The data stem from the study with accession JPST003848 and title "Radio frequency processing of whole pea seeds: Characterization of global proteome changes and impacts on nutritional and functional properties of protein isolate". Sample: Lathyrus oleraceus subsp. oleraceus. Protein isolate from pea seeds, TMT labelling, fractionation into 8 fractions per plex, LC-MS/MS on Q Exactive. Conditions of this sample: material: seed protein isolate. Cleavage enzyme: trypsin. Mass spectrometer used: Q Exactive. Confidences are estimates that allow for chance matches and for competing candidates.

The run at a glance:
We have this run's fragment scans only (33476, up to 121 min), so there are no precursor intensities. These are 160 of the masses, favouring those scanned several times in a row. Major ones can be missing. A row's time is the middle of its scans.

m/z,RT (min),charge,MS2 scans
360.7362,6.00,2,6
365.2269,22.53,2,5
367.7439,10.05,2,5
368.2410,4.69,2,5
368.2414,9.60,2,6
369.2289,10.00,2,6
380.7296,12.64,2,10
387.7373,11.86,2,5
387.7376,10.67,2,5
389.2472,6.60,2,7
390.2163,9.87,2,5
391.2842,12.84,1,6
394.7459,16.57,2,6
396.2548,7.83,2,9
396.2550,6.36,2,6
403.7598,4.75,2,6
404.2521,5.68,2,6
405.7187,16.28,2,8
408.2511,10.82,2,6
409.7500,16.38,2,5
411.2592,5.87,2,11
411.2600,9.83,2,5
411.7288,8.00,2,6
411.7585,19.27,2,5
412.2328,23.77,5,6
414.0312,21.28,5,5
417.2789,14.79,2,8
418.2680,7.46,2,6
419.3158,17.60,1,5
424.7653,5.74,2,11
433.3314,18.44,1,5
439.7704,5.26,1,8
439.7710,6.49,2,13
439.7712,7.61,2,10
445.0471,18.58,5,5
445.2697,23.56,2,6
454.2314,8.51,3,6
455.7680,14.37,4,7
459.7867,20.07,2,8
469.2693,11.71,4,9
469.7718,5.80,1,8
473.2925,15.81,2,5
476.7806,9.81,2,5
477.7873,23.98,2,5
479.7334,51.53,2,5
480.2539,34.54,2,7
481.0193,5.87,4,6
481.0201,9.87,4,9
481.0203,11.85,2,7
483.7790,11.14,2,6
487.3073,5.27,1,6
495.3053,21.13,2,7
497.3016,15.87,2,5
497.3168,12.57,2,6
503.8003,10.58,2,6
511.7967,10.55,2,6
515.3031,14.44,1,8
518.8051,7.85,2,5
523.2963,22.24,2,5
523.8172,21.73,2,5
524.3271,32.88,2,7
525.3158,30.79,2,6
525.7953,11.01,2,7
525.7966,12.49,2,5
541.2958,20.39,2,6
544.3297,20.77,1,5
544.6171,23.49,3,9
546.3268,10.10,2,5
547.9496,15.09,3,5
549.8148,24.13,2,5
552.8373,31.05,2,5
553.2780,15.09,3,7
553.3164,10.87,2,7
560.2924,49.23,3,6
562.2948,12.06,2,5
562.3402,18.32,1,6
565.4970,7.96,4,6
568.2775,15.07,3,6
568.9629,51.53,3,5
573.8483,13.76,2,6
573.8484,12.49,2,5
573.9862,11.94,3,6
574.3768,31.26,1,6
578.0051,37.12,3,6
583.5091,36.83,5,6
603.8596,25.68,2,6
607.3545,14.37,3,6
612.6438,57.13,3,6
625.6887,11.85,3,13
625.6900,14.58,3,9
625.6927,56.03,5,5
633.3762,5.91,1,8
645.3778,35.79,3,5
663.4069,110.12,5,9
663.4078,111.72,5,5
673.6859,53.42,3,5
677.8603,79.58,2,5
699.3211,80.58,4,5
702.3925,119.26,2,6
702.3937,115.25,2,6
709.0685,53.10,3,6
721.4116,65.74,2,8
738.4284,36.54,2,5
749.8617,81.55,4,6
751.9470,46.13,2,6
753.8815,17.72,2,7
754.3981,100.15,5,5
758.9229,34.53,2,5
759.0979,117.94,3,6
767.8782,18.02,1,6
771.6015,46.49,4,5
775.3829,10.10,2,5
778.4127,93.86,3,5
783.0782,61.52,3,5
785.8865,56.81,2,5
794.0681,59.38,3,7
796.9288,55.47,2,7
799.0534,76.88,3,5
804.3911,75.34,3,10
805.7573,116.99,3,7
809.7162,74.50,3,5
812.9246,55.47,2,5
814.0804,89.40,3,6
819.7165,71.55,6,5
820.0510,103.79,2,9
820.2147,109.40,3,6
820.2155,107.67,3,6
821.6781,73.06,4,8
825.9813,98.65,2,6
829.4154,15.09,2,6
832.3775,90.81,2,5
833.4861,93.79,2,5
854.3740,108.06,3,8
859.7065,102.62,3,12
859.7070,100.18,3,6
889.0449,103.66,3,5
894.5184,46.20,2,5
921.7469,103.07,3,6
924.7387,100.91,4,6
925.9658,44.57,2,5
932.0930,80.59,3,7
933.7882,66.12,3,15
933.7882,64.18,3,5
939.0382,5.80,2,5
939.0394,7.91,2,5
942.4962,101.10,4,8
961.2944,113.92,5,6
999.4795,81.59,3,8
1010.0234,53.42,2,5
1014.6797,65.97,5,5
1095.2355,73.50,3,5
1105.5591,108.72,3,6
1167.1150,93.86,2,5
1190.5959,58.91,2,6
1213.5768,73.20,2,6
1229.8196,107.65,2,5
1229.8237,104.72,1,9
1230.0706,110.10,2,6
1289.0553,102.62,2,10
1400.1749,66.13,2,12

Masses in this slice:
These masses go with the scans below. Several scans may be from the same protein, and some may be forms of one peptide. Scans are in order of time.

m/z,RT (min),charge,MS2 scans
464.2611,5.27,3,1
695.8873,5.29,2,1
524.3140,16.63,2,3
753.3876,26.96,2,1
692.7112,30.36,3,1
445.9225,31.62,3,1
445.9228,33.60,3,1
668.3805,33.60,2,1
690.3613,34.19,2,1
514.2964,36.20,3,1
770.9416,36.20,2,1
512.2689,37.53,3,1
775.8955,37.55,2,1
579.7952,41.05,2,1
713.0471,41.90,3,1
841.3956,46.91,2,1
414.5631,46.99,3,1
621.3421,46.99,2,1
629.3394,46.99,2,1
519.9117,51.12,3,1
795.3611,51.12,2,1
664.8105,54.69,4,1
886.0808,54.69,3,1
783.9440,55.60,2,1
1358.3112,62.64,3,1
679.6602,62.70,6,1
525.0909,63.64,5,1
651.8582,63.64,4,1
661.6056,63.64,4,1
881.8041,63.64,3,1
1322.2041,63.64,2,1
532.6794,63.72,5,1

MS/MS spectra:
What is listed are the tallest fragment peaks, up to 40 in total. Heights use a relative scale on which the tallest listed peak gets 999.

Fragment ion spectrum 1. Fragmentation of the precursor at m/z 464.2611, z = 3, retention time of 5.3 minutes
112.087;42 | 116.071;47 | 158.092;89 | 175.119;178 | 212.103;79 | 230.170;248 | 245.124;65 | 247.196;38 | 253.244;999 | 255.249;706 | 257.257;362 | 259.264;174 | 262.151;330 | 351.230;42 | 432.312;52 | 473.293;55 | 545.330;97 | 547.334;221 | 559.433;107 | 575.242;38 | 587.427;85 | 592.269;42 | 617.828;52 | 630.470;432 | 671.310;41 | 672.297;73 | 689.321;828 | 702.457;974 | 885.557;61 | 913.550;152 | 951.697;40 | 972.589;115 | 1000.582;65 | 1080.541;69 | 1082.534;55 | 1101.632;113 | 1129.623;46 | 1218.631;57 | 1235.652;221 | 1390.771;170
Match: (tmt)-K(tmt)DPNSESR - 0.99
Annotation: 175.12: y1, 262.15: y2, 592.27: y5, 689.32: y6, 587.43: b1, 702.46: b2, 913.55: b4, 1000.58: b5, 1129.62: b6, 158.09: y1-NH3, 245.12: y2-NH3, 575.24: y5-NH3, 671.31: y6-H2O, 672.30: y6-NH3, 559.43: a1, 885.56: a4, 972.59: a5, 1101.63: a6, 1390.77: prec, 212.10: PN internal, 112.09: R-NH3 immonium, 230.17: whole tag

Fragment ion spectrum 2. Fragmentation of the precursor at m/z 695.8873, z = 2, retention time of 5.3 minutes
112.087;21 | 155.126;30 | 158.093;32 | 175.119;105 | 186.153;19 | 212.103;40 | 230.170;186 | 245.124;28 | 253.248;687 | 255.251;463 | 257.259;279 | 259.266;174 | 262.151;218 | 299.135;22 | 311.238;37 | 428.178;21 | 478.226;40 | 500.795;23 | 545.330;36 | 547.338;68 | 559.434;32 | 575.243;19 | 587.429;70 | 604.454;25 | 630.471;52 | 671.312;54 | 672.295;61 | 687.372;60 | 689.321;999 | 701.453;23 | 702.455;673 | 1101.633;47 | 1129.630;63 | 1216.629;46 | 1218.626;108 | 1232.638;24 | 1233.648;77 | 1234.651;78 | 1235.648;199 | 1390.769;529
Same neutral mass as scan 1, at another charge and at about the same time. Recurring here: scan 1's b1, b2, b6, y1, y2 and y6.
Match: (tmt)-K(tmt)DPNSESR - 0.99
Annotation: 175.12: y1, 262.15: y2, 478.23: y4, 689.32: y6, 587.43: b1, 702.46: b2, 500.80: b5(2+), 1129.63: b6, 158.09: y1-NH3, 245.12: y2-NH3, 575.24: y5-NH3, 671.31: y6-H2O, 672.30: y6-NH3, 559.43: a1, 1101.63: a6, 687.37: prec-NH3(2+), 1390.77: prec, 212.10: PN internal, 299.14: PNS internal, 428.18: PNSE internal, 112.09: R-NH3 immonium, 230.17: whole tag

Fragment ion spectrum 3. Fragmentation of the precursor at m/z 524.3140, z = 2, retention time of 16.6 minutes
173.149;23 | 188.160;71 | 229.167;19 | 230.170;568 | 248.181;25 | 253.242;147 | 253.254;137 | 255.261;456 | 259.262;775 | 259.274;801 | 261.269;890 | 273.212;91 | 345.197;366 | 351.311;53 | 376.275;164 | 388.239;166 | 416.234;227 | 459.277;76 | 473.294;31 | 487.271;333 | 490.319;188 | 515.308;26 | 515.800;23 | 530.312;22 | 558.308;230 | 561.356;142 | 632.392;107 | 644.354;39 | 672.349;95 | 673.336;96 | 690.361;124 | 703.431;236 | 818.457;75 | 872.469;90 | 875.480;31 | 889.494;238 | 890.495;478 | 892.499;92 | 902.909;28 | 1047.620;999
Match: (tmt)-DAAAGK(tmt)G - 0.95
Annotation: 490.32: y3, 561.36: y4, 632.39: y5, 703.43: y6, 345.20: b1, 416.23: b2, 487.27: b3, 558.31: b4, 473.29: y3-NH3, 388.24: a2, 459.28: a3, 530.31: a4, 515.31: prec-H2O(2+), 515.80: prec-NH3(2+), 1047.62: prec, 230.17: whole tag

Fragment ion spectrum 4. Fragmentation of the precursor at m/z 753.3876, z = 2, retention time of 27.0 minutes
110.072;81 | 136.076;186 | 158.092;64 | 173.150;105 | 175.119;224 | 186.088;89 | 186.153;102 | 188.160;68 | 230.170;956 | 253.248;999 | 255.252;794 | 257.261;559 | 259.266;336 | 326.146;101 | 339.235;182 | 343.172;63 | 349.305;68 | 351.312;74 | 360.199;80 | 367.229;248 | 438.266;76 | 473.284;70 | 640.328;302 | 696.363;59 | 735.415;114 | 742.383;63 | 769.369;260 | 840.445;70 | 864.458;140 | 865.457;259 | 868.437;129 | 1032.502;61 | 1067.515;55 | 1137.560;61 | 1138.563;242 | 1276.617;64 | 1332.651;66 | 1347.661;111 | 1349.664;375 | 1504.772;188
Match: (tmt)-HASDEVYLGER picked at isotope +1 - 0.99
Annotation: 175.12: y1, 367.23: b1, 438.27: b2, 640.33: b4, 769.37: b5, 868.44: b6, 158.09: y1-NH3, 343.17: y3-H2O, 339.24: a1, 840.45: a6, 110.07: H immonium, 136.08: Y immonium, 230.17: whole tag

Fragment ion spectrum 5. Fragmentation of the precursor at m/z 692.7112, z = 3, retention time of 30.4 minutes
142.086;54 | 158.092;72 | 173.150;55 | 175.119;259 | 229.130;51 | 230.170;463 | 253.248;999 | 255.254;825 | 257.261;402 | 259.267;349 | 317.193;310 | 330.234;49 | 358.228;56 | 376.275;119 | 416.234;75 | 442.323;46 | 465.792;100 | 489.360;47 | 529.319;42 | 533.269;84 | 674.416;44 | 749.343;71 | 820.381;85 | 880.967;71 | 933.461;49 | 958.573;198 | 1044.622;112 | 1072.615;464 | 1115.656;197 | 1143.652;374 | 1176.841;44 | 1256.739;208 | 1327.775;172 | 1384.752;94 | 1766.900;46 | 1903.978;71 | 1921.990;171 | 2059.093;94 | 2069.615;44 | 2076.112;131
Match: (tmt)-QK(tmt)NENALASETDAAR - 0.99
Annotation: 175.12: y1, 317.19: y3, 533.27: y5, 749.34: y7, 820.38: y8, 933.46: y9, 358.23: b1, 958.57: b4, 1072.62: b5, 1143.65: b6, 1256.74: b7, 1327.78: b8, 158.09: y1-NH3, 229.13: y2-NH3, 330.23: a1, 1044.62: a5, 1115.66: a6, 2076.11: prec, 230.17: whole tag

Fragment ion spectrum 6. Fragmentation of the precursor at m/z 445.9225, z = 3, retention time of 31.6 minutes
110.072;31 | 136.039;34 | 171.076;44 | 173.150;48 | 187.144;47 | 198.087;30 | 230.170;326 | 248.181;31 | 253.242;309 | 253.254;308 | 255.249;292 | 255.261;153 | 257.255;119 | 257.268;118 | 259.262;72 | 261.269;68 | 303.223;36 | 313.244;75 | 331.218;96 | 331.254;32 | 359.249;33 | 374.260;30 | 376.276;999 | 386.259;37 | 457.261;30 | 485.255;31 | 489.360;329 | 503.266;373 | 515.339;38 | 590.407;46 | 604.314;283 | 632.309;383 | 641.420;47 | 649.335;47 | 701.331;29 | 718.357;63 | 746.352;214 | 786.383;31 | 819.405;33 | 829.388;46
Match: (tmt)-TDGENTLK(tmt) - 0.99
Annotation: 376.28: y1, 489.36: y2, 590.41: y3, 331.22: b1, 503.27: b3, 632.31: b4, 746.35: b5, 359.25: y1-NH3, 485.26: b3-H2O, 829.39: b6-H2O, 303.22: a1, 604.31: a4, 718.36: a5, 230.17: whole tag

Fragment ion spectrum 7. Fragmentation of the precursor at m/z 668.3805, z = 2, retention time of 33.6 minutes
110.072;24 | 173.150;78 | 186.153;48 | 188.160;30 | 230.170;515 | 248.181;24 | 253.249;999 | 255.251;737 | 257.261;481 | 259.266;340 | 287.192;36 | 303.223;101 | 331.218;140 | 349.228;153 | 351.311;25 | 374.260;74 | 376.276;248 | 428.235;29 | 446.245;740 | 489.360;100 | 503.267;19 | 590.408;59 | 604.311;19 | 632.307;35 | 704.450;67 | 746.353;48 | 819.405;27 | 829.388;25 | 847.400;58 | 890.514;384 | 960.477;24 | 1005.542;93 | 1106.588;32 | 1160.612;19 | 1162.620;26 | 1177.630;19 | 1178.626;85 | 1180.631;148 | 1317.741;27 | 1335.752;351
Same neutral mass as scan 6, in a different charge state, but 2 min later. The peaks in common include that scan's b1, b3, b4, b5, y1, y2 and y3.
Match: (tmt)-TDGENTLK(tmt) - 0.99
Annotation: 376.28: y1, 489.36: y2, 590.41: y3, 704.45: y4, 890.51: y6, 1005.54: y7, 331.22: b1, 446.25: b2, 503.27: b3, 632.31: b4, 746.35: b5, 847.40: b6, 960.48: b7, 428.24: b2-H2O, 829.39: b6-H2O, 303.22: a1, 604.31: a4, 819.41: a6, 1335.75: prec, 230.17: whole tag

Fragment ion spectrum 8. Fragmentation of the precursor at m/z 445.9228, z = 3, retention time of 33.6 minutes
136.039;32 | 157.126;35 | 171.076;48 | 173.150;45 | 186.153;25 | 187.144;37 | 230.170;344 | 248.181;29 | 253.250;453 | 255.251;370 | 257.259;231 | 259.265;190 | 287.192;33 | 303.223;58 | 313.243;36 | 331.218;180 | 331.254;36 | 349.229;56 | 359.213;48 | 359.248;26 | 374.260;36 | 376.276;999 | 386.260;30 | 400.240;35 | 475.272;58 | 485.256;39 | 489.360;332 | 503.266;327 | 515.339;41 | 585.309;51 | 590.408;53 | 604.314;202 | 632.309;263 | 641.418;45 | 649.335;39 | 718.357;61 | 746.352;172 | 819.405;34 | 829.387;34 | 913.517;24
Same neutral mass as scan 7, in a different charge state and at about the same time. Shared peaks include scan 7's b1, b3, b4, b5, y1, y2 and y3.
Match: (tmt)-TDGENTLK(tmt) - 0.99
Annotation: 376.28: y1, 489.36: y2, 590.41: y3, 331.22: b1, 503.27: b3, 632.31: b4, 746.35: b5, 359.25: y1-NH3, 287.19: y3-NH3(2+), 485.26: b3-H2O, 829.39: b6-H2O, 303.22: a1, 475.27: a3, 604.31: a4, 718.36: a5, 230.17: whole tag

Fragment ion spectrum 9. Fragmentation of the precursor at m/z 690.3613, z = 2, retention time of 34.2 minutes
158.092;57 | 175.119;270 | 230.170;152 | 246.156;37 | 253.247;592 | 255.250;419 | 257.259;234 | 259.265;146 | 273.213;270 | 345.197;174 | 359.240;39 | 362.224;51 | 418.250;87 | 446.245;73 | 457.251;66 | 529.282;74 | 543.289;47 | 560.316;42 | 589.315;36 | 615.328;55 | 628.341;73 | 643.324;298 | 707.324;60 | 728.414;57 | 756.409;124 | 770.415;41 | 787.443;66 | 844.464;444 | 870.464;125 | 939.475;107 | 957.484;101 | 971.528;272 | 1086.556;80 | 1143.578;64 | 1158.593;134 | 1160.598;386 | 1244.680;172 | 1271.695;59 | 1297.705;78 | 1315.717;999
Match: (tmt)-DTM(ox)NINSLAR - 0.90
Annotation: 175.12: y1, 246.16: y2, 359.24: y3, 560.32: y5, 787.44: y7, 345.20: b1, 446.25: b2, 707.32: b4, 158.09: y1-NH3, 543.29: y5-NH3, 770.42: y7-NH3, 971.53: y9-CH4SO, 529.28: b3-CH4SO, 643.32: b4-CH4SO, 756.41: b5-CH4SO, 957.48: b7-CH4SO, 418.25: a2, 230.17: whole tag

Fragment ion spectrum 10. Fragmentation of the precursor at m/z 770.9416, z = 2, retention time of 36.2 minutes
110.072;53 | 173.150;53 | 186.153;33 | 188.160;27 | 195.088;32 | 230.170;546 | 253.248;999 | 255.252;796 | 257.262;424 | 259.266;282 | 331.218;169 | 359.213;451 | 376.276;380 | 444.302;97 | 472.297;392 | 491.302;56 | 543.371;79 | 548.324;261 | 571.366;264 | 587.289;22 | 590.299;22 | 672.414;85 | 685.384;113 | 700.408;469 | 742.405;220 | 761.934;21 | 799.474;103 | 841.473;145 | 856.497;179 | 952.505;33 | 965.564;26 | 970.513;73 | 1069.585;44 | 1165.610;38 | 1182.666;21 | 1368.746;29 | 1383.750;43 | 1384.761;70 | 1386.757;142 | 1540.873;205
Match: (tmt)-ELVEVGHGDK(tmt) - 0.99
Annotation: 376.28: y1, 491.30: y2, 548.32: y3, 685.38: y4, 742.41: y5, 841.47: y6, 970.51: y7, 1069.59: y8, 1182.67: y9, 359.21: b1, 472.30: b2, 571.37: b3, 700.41: b4, 799.47: b5, 856.50: b6, 1165.61: b9, 952.51: y7-H2O, 331.22: a1, 444.30: a2, 543.37: a3, 672.41: a4, 761.93: prec-H2O(2+), 1540.87: prec, 195.09: GH internal, 110.07: H immonium, 230.17: whole tag

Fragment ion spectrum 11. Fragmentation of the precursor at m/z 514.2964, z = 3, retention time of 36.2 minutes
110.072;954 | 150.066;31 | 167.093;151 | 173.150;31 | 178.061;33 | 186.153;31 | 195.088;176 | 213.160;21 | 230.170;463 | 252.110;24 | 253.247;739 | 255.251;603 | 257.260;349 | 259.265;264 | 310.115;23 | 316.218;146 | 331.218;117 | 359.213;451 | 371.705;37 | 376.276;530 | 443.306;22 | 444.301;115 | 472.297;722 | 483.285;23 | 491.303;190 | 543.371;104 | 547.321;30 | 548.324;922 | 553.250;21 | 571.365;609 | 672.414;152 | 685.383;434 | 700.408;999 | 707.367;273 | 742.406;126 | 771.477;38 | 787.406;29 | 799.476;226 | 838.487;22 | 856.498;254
The same neutral mass as scan 10, at another charge and at about the same time. Recurring here: that scan's b4, b5, b6, y1, y2, y3, y4 and y5.
Match: (tmt)-ELVEVGHGDK(tmt) - 0.99
Annotation: 376.28: y1, 491.30: y2, 548.32: y3, 685.38: y4, 742.41: y5, 371.71: y5(2+), 359.21: b1, 472.30: b2, 571.37: b3, 700.41: b4, 799.48: b5, 856.50: b6, 838.49: b6-H2O, 331.22: a1, 444.30: a2, 543.37: a3, 672.41: a4, 771.48: a5, 167.09: GH-CO internal, 195.09: GH internal, 213.16: LV internal, 252.11: GHG internal, 310.12: HGD internal, 110.07: H immonium, 230.17: whole tag

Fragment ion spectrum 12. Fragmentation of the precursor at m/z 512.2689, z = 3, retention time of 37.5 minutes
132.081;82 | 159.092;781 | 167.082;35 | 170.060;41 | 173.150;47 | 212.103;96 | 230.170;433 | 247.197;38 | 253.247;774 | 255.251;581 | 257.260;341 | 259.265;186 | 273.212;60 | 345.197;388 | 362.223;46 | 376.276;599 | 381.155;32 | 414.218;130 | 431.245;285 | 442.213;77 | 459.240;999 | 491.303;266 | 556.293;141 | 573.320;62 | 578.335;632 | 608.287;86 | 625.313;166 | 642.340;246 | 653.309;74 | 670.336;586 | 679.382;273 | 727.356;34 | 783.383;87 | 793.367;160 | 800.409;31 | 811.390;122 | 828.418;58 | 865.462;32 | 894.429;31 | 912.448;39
Match: (tmt)-DNPNWTSDK(tmt) - 0.99
Annotation: 376.28: y1, 491.30: y2, 578.34: y3, 679.38: y4, 865.46: y5, 345.20: b1, 459.24: b2, 556.29: b3, 670.34: b4, 442.21: b2-NH3, 653.31: b4-NH3, 431.25: a2, 642.34: a4, 212.10: NP internal, 159.09: W immonium, 230.17: whole tag

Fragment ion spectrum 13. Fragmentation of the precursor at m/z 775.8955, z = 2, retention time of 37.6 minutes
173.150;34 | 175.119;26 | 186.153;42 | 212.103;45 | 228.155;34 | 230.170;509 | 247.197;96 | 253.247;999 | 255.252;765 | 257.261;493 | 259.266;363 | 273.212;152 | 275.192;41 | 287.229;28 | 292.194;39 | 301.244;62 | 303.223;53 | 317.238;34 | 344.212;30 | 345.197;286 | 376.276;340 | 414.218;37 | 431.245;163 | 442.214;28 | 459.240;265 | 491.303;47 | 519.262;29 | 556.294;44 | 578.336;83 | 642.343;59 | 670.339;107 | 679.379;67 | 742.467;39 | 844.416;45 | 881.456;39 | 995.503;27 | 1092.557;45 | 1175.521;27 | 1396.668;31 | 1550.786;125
Relative to scan 12, the neutral mass is about 15.99 Da heavier. The peaks in common include that scan's b1, b2, b3, b4, y1, y2, y3 and y4. Moved by the same mass: that scan's y5 to 881.46.
Match: (tmt)-DNPNW(ox)TSDK(tmt) - 0.90
Annotation: 376.28: y1, 491.30: y2, 578.34: y3, 679.38: y4, 881.46: y5, 995.50: y6, 1092.56: y7, 345.20: b1, 459.24: b2, 556.29: b3, 670.34: b4, 1175.52: b8, 442.21: b2-NH3, 431.25: a2, 642.34: a4, 1550.79: prec, 230.17: whole tag

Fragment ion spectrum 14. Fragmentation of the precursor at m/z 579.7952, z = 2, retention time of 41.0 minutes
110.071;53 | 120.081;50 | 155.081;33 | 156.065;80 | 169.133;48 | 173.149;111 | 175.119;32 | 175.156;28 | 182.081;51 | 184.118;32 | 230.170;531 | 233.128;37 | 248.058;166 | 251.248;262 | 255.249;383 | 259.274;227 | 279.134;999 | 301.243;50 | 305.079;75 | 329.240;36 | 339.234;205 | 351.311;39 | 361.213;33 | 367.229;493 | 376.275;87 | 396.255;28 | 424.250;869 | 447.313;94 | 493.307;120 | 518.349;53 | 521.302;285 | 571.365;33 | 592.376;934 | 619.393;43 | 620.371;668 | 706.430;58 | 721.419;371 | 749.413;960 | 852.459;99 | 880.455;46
Match: (tmt)-HGPVEMPY - 0.99
Annotation: 182.08: y1, 279.13: y2, 367.23: b1, 424.25: b2, 521.30: b3, 620.37: b4, 749.41: b5, 880.46: b6, 339.23: a1, 396.26: a2, 493.31: a3, 592.38: a4, 721.42: a5, 852.46: a6, 155.08: GP internal, 110.07: H immonium, 230.17: whole tag

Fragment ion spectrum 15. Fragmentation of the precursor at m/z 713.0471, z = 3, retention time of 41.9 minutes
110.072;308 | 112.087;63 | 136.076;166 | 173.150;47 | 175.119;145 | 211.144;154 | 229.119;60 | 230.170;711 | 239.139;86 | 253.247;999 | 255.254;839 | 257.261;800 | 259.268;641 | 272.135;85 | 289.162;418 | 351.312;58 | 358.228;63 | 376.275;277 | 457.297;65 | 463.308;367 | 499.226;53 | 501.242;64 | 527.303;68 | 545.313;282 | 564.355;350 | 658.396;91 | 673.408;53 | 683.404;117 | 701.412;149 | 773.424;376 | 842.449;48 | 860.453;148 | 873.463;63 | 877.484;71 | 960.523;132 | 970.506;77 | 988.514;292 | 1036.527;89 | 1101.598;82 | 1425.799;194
Match: (tmt)-SK(succ)LDSQIYGDHTSK(tmt) - 0.90
Annotation: 376.28: y1, 463.31: y2, 564.36: y3, 701.41: y4, 873.46: y6, 1036.53: y7, 545.31: b2, 658.40: b3, 773.42: b4, 860.45: b5, 988.51: b6, 1101.60: b7, 683.40: y4-H2O, 527.30: b2-H2O, 842.45: b5-H2O, 970.51: b6-H2O, 960.52: a6, 110.07: H immonium, 136.08: Y immonium, 230.17: whole tag

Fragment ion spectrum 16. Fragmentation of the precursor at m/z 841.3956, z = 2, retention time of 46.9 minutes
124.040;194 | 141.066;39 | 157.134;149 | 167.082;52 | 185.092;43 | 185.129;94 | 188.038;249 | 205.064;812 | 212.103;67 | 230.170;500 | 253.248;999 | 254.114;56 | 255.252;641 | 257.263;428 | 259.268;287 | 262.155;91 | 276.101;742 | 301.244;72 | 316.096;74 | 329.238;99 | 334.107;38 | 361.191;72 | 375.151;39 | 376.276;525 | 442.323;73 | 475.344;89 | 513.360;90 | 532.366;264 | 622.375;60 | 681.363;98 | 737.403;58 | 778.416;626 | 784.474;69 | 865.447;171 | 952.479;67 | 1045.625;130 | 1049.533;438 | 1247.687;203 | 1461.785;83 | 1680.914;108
Match: GM[+15.9949]AIEDPSSPC[+45.9877]GVK[+229.1629] - 0.90
Annotation: 376.28: y1, 475.34: y2, 532.37: y3, 681.36: y4, 778.42: y5, 865.45: y6, 952.48: y7, 1049.53: y8, 205.06: b2, 276.10: b3, 141.07: b2-CH4SO, 212.10: b3-CH4SO, 157.13: AI-CO internal, 167.08: PS-H2O internal, 185.09: PS internal, 185.13: AI internal, 230.17: whole tag

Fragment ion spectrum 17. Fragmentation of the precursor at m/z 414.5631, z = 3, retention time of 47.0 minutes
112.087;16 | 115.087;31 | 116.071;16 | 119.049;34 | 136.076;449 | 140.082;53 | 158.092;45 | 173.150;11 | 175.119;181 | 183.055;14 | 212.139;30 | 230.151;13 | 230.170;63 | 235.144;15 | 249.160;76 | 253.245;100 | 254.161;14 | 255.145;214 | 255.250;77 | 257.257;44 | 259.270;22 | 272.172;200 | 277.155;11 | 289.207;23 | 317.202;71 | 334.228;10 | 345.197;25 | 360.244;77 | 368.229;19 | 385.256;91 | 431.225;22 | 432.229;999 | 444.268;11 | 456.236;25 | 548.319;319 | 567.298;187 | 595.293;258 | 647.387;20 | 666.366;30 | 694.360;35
Match: (tmt)-SDYVYLPR - 0.99
Annotation: 175.12: y1, 272.17: y2, 385.26: y3, 548.32: y4, 647.39: y5, 317.20: b1, 432.23: b2, 595.29: b3, 694.36: b4, 158.09: y1-NH3, 254.16: y2-H2O, 255.15: y2-NH3, 368.23: y3-NH3, 289.21: a1, 567.30: a3, 666.37: a4, 249.16: YL-CO internal, 277.16: YL internal, 112.09: R-NH3 immonium, 136.08: Y immonium, 230.17: whole tag

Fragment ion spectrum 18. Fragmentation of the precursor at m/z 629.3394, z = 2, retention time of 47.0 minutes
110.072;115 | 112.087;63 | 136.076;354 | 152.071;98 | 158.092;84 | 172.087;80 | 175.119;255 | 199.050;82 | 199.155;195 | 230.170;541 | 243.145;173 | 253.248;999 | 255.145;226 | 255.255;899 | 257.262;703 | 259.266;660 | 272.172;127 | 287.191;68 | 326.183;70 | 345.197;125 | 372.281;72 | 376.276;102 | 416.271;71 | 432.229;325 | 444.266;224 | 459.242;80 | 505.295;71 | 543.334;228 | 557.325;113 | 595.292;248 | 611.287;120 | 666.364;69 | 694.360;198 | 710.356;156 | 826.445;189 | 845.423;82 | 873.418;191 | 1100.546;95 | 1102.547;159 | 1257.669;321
Match: no reliable match

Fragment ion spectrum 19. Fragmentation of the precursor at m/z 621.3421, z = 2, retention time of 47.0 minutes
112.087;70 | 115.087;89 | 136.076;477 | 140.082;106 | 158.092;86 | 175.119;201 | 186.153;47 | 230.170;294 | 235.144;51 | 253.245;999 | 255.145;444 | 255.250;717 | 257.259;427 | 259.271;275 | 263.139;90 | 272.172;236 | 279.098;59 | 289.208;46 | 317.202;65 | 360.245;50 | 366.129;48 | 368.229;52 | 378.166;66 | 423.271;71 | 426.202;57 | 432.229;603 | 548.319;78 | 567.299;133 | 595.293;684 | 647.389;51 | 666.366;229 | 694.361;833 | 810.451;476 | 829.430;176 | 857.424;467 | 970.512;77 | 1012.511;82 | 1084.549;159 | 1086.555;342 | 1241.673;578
Same neutral mass as scan 17, at another charge and at about the same time. Recurring here: that scan's b1, b2, b3, b4, y1, y2, y4 and y5.
Match: (tmt)-SDYVYLPR - 0.99
Annotation: 175.12: y1, 272.17: y2, 548.32: y4, 647.39: y5, 810.45: y6, 317.20: b1, 432.23: b2, 595.29: b3, 694.36: b4, 857.42: b5, 970.51: b6, 158.09: y1-NH3, 255.15: y2-NH3, 368.23: y3-NH3, 289.21: a1, 567.30: a3, 666.37: a4, 829.43: a5, 1241.67: prec, 235.14: YV-CO internal, 263.14: YV internal, 279.10: DY internal, 378.17: DYV internal, 426.20: YVY internal, 112.09: R-NH3 immonium, 136.08: Y immonium, 230.17: whole tag

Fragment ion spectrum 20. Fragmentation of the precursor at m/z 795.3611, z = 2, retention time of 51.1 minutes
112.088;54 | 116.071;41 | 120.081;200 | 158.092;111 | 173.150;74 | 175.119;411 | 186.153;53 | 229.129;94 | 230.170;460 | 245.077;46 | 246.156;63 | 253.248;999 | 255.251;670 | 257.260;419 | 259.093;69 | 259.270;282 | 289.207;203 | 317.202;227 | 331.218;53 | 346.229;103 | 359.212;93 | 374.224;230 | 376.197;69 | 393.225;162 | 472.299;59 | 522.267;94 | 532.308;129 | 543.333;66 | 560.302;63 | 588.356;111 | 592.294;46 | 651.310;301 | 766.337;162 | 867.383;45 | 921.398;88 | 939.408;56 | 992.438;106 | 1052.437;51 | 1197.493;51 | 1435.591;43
Match: (tmt)-SGWM(diox)TDEEFAR - 0.55 or (tmt)-SGW(diox)MTDEEFAR - 0.35
Annotation, taking the likeliest candidate: 175.12: y1, 246.16: y2, 393.23: y3, 522.27: y4, 651.31: y5, 766.34: y6, 867.38: y7, 317.20: b1, 374.22: b2, 560.30: b3, 939.41: b6, 1197.49: b8, 158.09: y1-NH3, 229.13: y2-NH3, 376.20: y3-NH3, 921.40: b6-H2O, 289.21: a1, 346.23: a2, 532.31: a3, 245.08: DE internal, 259.09: EE internal, 112.09: R-NH3 immonium, 120.08: F immonium, 230.17: whole tag

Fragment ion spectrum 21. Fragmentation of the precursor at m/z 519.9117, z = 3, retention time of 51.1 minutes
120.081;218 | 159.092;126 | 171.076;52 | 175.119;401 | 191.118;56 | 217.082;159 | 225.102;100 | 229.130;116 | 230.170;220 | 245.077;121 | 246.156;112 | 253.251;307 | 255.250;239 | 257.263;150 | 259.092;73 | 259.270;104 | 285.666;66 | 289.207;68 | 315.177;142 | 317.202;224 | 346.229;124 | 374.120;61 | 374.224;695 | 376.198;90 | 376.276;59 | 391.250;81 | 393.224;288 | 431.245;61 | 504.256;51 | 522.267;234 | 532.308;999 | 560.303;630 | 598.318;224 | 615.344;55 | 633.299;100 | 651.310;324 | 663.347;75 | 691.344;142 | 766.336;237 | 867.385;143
Match: (tmt)-SGWMTDEEFAR - 0.99
Annotation: 175.12: y1, 246.16: y2, 393.22: y3, 522.27: y4, 651.31: y5, 766.34: y6, 867.39: y7, 317.20: b1, 374.22: b2, 560.30: b3, 691.34: b4, 229.13: y2-NH3, 376.20: y3-NH3, 504.26: y4-H2O, 633.30: y5-H2O, 289.21: a1, 346.23: a2, 532.31: a3, 663.35: a4, 217.08: TD internal, 245.08: DE internal, 259.09: EE internal, 374.12: DEE internal, 120.08: F immonium, 159.09: W immonium, 230.17: whole tag

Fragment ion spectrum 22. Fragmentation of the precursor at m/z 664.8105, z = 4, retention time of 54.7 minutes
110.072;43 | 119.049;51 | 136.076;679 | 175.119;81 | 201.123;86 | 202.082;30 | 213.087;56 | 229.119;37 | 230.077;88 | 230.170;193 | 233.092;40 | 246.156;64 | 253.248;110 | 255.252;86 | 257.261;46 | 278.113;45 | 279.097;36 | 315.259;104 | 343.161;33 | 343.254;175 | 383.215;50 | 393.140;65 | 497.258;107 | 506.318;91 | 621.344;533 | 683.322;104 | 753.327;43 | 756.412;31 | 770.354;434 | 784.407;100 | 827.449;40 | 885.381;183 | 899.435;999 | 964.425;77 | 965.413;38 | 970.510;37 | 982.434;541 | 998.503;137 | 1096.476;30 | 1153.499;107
Match: (tmt)-IYDYDVYNDLGNPDSGENHAR - 0.99
Annotation: 175.12: y1, 246.16: y2, 383.22: y3, 497.26: y4, 683.32: y6, 770.35: y7, 885.38: y8, 982.43: y9, 1096.48: y10, 1153.50: y11, 343.25: b1, 506.32: b2, 621.34: b3, 784.41: b4, 899.44: b5, 998.50: b6, 753.33: y7-NH3, 964.43: y9-H2O, 965.41: y9-NH3, 315.26: a1, 756.41: a4, 970.51: a6, 201.12: DL-CO internal, 202.08: ND-CO internal, 213.09: PD internal, 229.12: DL internal, 230.08: ND internal, 278.11: YN internal, 279.10: YD internal, 343.16: NDL internal, 393.14: YND internal, 110.07: H immonium, 136.08: Y immonium, 230.17: whole tag

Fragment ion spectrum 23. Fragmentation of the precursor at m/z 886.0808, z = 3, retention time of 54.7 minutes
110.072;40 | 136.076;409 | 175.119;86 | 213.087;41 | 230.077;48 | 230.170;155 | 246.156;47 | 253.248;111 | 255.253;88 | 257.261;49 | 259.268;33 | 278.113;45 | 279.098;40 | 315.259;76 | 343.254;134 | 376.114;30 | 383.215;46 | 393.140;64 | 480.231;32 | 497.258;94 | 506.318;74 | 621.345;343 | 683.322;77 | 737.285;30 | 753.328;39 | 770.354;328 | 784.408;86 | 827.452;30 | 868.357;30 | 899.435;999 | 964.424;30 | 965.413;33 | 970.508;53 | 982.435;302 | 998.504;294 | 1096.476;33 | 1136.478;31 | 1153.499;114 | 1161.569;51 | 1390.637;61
The same neutral mass as scan 22, at another charge and at about the same time. Shared peaks include scan 22's y2, y3, y4, y6, y7, y9, y10 and y11.
Match: (tmt)-IYDYDVYNDLGNPDSGENHAR - 0.99
Annotation: 175.12: y1, 246.16: y2, 383.22: y3, 497.26: y4, 683.32: y6, 770.35: y7, 982.44: y9, 1096.48: y10, 1153.50: y11, 343.25: b1, 506.32: b2, 621.35: b3, 784.41: b4, 899.44: b5, 998.50: b6, 1161.57: b7, 1390.64: b9, 480.23: y4-NH3, 753.33: y7-NH3, 868.36: y8-NH3, 964.42: y9-H2O, 965.41: y9-NH3, 1136.48: y11-NH3, 315.26: a1, 970.51: a6, 213.09: PD internal, 230.08: ND internal, 278.11: YN internal, 279.10: YD internal, 393.14: YND internal, 110.07: H immonium, 136.08: Y immonium, 230.17: whole tag

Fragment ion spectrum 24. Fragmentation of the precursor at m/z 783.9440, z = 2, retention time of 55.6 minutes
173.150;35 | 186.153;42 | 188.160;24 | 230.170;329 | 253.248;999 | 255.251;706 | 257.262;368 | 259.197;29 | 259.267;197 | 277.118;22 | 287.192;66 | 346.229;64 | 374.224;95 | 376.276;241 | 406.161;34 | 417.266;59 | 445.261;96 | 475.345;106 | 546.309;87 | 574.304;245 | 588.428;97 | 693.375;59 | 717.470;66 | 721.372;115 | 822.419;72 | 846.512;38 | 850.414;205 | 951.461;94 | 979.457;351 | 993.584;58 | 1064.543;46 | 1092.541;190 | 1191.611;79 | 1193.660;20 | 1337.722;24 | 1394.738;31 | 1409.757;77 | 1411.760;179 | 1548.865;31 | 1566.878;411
Match: (tmt)-GSAEFEELVK(tmt) - 0.99
Annotation: 376.28: y1, 475.35: y2, 588.43: y3, 717.47: y4, 846.51: y5, 993.58: y6, 1193.66: y8, 287.19: b1, 374.22: b2, 445.26: b3, 574.30: b4, 721.37: b5, 850.41: b6, 979.46: b7, 1092.54: b8, 1191.61: b9, 259.20: a1, 346.23: a2, 417.27: a3, 546.31: a4, 693.38: a5, 822.42: a6, 951.46: a7, 1064.54: a8, 1566.88: prec, 406.16: EFE internal, 230.17: whole tag

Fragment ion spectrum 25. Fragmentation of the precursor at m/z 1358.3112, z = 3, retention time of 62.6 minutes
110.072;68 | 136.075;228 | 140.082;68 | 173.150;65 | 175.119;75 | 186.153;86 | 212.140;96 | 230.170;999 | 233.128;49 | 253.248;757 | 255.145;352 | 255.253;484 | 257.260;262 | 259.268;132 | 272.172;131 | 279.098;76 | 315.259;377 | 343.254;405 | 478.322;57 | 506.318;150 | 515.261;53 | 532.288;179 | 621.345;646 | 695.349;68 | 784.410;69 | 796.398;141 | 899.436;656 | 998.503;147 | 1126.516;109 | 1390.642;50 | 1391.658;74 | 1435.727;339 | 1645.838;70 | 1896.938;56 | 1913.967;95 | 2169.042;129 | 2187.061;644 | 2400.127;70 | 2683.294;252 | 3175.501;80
Relative to scan 23, this peptide measures about 1416.69 Da heavier. Recurring here: scan 23's b1, b2, b3, b4, b5, b6, b9 and y1. Shifted by that mass: that scan's y4 to 1913.97 (y17 here), y7 to 2187.06 (y20 here).
Match: (tmt)-IYDYDVYNDLGNPDSGENHARPVLGGSETYPYPR - 0.90
Annotation: 175.12: y1, 272.17: y2, 532.29: y4, 695.35: y5, 796.40: y6, 1126.52: y10, 1435.73: y13, 1913.97: y17, 2187.06: y20, 2683.29: y25, 343.25: b1, 506.32: b2, 621.35: b3, 784.41: b4, 899.44: b5, 998.50: b6, 1390.64: b9, 255.15: y2-NH3, 515.26: y4-NH3, 1645.84: y15-NH3, 1896.94: y17-NH3, 2169.04: y20-H2O, 315.26: a1, 478.32: a2, 279.10: YD internal, 110.07: H immonium, 136.08: Y immonium, 230.17: whole tag

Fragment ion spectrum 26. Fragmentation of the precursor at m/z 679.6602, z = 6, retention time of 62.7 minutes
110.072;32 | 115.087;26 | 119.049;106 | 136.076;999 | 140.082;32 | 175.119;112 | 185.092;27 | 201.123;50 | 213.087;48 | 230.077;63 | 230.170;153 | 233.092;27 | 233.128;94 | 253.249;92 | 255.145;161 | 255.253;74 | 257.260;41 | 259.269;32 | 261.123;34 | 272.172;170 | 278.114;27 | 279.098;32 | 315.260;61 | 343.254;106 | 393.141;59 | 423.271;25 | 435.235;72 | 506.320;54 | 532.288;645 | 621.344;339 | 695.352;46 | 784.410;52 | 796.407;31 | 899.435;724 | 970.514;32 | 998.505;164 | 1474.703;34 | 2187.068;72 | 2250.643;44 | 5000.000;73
Same neutral mass as scan 25, at another charge and at about the same time. The peaks in common include that scan's b5, b6, y1, y2, y4, y5, y6 and y20.
Match: (tmt)-IYDYDVYNDLGNPDSGENHARPVLGGSETYPYPR - 0.90
Annotation: 175.12: y1, 272.17: y2, 435.24: y3, 532.29: y4, 695.35: y5, 796.41: y6, 2187.07: y20, 343.25: b1, 506.32: b2, 621.34: b3, 784.41: b4, 899.44: b5, 998.51: b6, 255.15: y2-NH3, 315.26: a1, 970.51: a6, 185.09: PD-CO internal, 213.09: PD internal, 230.08: ND internal, 233.13: YP-CO internal, 261.12: YP internal, 278.11: YN internal, 279.10: YD internal, 393.14: YND internal, 110.07: H immonium, 136.08: Y immonium, 230.17: whole tag

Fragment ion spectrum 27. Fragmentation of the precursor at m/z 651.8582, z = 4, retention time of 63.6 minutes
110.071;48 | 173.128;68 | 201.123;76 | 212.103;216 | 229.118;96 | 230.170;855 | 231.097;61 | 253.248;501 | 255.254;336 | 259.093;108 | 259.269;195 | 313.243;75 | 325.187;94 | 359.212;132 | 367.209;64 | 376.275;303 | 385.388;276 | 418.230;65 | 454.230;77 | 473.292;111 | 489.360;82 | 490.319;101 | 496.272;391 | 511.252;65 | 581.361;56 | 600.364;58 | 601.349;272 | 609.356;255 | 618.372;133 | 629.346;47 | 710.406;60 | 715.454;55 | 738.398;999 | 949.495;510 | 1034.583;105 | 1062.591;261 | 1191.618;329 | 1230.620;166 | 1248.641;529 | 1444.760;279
Match: none found

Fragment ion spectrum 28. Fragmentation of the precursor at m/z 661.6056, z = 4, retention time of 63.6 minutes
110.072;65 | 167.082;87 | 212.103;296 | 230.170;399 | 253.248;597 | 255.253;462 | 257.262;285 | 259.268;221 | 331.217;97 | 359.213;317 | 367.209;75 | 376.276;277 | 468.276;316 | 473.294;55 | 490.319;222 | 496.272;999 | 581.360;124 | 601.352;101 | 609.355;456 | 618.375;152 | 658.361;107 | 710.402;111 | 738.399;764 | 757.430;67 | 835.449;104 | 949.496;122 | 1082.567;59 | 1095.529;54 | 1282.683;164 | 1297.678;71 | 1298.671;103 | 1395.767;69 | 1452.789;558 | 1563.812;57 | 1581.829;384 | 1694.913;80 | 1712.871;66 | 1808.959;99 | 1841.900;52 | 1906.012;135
Match: (tmt)-EHLEPNLEGLTVEEAIQNK(tmt), carrying a sodium ion in place of a proton (+21.982 Da) at an undetermined site - 0.90
Annotation: 376.28: y1, 490.32: y2, 618.38: y3, 1082.57: y7, 1282.68: y9, 1395.77: y10, 1452.79: y11, 1581.83: y12, 1694.91: y13, 1808.96: y14, 1906.01: y15, 359.21: b1, 496.27: b2, 609.36: b3, 738.40: b4, 835.45: b5, 949.50: b6, 1712.87: b13, 1841.90: b14, 473.29: y2-NH3, 601.35: y3-NH3, 1563.81: y12-H2O, 331.22: a1, 468.28: a2, 581.36: a3, 710.40: a4, 212.10: PN internal, 110.07: H immonium, 230.17: whole tag

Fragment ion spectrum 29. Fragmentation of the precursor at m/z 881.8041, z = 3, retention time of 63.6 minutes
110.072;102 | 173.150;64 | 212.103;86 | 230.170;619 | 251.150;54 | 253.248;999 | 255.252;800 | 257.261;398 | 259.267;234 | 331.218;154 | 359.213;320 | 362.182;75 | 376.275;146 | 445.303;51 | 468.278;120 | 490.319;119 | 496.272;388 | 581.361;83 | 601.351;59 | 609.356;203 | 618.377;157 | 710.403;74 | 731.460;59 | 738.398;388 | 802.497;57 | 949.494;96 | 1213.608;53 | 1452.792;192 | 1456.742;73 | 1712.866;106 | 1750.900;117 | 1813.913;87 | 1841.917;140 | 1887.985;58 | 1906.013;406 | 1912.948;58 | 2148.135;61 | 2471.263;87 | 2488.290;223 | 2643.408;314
Same neutral mass as scan 28, at another charge and at about the same time. A modification may sit on another residue here, which would move the fragments between the two sites. Recurring here: that scan's b4, b6, b14, y1, y2, y3, y11 and y15.
Match: (tmt)-EHLEPNLEGLTVEEAIQNK(tmt) + a sodium ion in place of a proton (+21.982 Da) (site open) - 0.90
Annotation: 376.28: y1, 490.32: y2, 618.38: y3, 731.46: y4, 802.50: y5, 1452.79: y11, 1906.01: y15, 2148.14: y17, 359.21: b1, 496.27: b2, 609.36: b3, 738.40: b4, 949.49: b6, 1841.92: b14, 1912.95: b15, 601.35: y3-NH3, 1887.99: y15-H2O, 331.22: a1, 468.28: a2, 581.36: a3, 710.40: a4, 1813.91: a14, 2643.41: prec, 212.10: PN internal, 251.15: HL internal, 110.07: H immonium, 230.17: whole tag

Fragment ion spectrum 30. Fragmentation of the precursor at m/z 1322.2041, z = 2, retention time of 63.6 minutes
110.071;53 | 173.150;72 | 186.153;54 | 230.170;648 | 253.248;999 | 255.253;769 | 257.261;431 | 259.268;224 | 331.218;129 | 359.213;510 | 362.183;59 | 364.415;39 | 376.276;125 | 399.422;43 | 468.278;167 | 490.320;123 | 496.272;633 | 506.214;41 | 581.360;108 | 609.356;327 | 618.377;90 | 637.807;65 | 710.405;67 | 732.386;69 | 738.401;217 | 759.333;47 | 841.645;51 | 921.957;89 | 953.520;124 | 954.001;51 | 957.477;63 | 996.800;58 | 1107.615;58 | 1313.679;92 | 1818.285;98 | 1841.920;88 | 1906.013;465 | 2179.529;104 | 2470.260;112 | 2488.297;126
The same neutral mass as scan 28, in a different charge state and at about the same time. A modification may sit on another residue here, which would move the fragments between the two sites. The peaks in common include scan 28's b2, b3, b4, b14, y1, y2, y3 and y15.
Match: (tmt)-EHLEPNLEGLTVEEAIQNK(tmt) + a sodium ion in place of a proton (+21.982 Da) (site open) - 0.90
Annotation: 376.28: y1, 490.32: y2, 618.38: y3, 953.52: y6, 1906.01: y15, 359.21: b1, 496.27: b2, 609.36: b3, 738.40: b4, 1841.92: b14, 331.22: a1, 468.28: a2, 581.36: a3, 710.41: a4, 110.07: H immonium, 230.17: whole tag

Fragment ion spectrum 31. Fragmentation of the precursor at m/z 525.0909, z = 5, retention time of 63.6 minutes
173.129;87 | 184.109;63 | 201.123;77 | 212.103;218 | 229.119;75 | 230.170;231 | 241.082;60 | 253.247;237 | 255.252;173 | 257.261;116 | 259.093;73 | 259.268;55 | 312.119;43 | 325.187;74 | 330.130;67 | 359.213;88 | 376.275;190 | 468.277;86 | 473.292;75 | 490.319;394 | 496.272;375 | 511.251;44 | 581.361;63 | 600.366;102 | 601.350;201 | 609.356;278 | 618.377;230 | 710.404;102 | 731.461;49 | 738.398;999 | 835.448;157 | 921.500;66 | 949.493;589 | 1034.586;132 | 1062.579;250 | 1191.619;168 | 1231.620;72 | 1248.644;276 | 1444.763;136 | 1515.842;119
Compared with scan 29, the neutral mass is about 21.97 Da lighter. The peaks in common include that scan's b2, b3, b4, b6, y1, y2, y3 and y4.
Match: (tmt)-EHLEPNLEGLTVEEAIQNK(tmt) - 0.99
Annotation: 376.28: y1, 490.32: y2, 618.38: y3, 731.46: y4, 359.21: b1, 496.27: b2, 609.36: b3, 738.40: b4, 835.45: b5, 949.49: b6, 1062.58: b7, 1191.62: b8, 1248.64: b9, 473.29: y2-NH3, 600.37: y3-H2O, 601.35: y3-NH3, 1231.62: b9-NH3, 1444.76: b11-H2O, 468.28: a2, 581.36: a3, 710.40: a4, 921.50: a6, 1034.59: a7, 173.13: TV-CO internal, 184.11: PN-CO internal, 201.12: TV internal, 212.10: PN internal, 229.12: VE internal, 241.08: EE-H2O internal, 259.09: EE internal, 312.12: EEA-H2O internal, 325.19: PNL internal, 330.13: EEA internal, 511.25: PNLEG internal, 230.17: whole tag

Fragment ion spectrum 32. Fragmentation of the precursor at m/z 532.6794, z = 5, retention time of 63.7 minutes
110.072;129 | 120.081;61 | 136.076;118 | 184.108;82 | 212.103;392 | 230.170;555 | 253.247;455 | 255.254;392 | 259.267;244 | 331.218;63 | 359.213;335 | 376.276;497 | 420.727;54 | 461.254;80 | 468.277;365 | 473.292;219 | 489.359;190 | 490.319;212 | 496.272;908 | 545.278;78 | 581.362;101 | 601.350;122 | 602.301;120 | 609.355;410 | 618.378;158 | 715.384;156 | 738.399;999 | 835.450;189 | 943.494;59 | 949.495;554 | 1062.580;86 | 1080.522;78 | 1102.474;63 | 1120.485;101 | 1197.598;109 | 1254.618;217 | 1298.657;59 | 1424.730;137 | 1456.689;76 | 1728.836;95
Against scan 31, the neutral mass is about 37.94 Da heavier. Shared peaks include scan 31's b3, b4, b5, b6, b7, y1, y2 and y3.
Match: (tmt)-EHLEPNLEGLTVEEAIQNK(tmt), carrying a calcium ion in place of two protons (+37.947 Da) at an undetermined site - 0.90
Annotation: 376.28: y1, 490.32: y2, 618.38: y3, 1197.60: y8, 1298.66: y9, 359.21: b1, 496.27: b2, 609.36: b3, 738.40: b4, 835.45: b5, 949.50: b6, 1062.58: b7, 1728.84: b13, 473.29: y2-NH3, 601.35: y3-NH3, 1080.52: y7-H2O, 331.22: a1, 468.28: a2, 581.36: a3, 184.11: PN-CO internal, 212.10: PN internal, 110.07: H immonium, 230.17: whole tag

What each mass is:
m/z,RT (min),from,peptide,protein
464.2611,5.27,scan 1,(tmt)-K(tmt)DPNSESR,LOX1.3
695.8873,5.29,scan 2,(tmt)-K(tmt)DPNSESR,LOX1.3
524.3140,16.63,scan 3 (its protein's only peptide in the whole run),(tmt)-DAAAGK(tmt)G,Uncharacterized protein (A0A9D4ZSF1) (rests on one peptide)
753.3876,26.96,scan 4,(tmt)-HASDEVYLGER picked at isotope +1,a variant or close relative of LOX1.3
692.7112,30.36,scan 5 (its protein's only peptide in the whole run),(tmt)-QK(tmt)NENALASETDAAR,Transmembrane protein (A0A9D4VL80) (rests on one peptide)
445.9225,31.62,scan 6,(tmt)-TDGENTLK(tmt),LOX1.3
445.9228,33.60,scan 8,(tmt)-TDGENTLK(tmt),LOX1.3
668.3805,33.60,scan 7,(tmt)-TDGENTLK(tmt),LOX1.3
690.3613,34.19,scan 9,(tmt)-DTM(ox)NINSLAR,LOX1.3
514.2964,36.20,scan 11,(tmt)-ELVEVGHGDK(tmt),LOX1.3
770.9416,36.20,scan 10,(tmt)-ELVEVGHGDK(tmt),LOX1.3
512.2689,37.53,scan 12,(tmt)-DNPNWTSDK(tmt),LOX1.3
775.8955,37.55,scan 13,(tmt)-DNPNW(ox)TSDK(tmt),LOX1.3
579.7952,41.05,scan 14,(tmt)-HGPVEMPY,LOX1.3
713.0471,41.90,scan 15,(tmt)-SK(succ)LDSQIYGDHTSK(tmt),LOX1.3
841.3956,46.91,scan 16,GM[+15.9949]AIEDPSSPC[+45.9877]GVK[+229.1629],LOX1.3
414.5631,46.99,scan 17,(tmt)-SDYVYLPR,LOX1.3
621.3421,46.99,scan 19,(tmt)-SDYVYLPR,LOX1.3
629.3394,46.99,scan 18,no label,-
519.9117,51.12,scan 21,(tmt)-SGWMTDEEFAR,LOX1.3
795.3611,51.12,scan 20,(tmt)-SGWM(diox)TDEEFAR (site uncertain),LOX1.3
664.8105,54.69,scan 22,(tmt)-IYDYDVYNDLGNPDSGENHAR,LOX1.3
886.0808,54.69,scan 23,(tmt)-IYDYDVYNDLGNPDSGENHAR,LOX1.3
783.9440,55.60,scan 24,(tmt)-GSAEFEELVK(tmt),LOX1.3
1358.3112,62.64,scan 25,(tmt)-IYDYDVYNDLGNPDSGENHARPVLGGSETYPYPR,LOX1.3
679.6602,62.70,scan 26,(tmt)-IYDYDVYNDLGNPDSGENHARPVLGGSETYPYPR,LOX1.3
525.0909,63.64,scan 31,(tmt)-EHLEPNLEGLTVEEAIQNK(tmt),LOX1.3
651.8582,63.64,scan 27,no label,-
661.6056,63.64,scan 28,"(tmt)-EHLEPNLEGLTVEEAIQNK(tmt) plus a sodium ion in place of a proton (+21.982 Da), site not determined",LOX1.3
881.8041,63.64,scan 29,(tmt)-EHLEPNLEGLTVEEAIQNK(tmt) + a sodium ion in place of a proton (+21.982 Da) (site open),LOX1.3
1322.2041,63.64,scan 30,"(tmt)-EHLEPNLEGLTVEEAIQNK(tmt) and a sodium ion in place of a proton (+21.982 Da), position not fixed by the fragments",LOX1.3
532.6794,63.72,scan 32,"(tmt)-EHLEPNLEGLTVEEAIQNK(tmt) and a calcium ion in place of two protons (+37.947 Da), position not fixed by the fragments",LOX1.3

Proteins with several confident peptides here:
- Scans 1, 2, 4, 6, 7, 8, 9, 10, 11, 12, 13, 14, 15, 16, 17, 19, 20, 21, 22, 23, 24, 25, 26, 28, 29, 30, 31 and 32: 15 peptides of Seed linoleate 9S-lipoxygenase-3 (LOX1.3, P09918) or of its close relatives.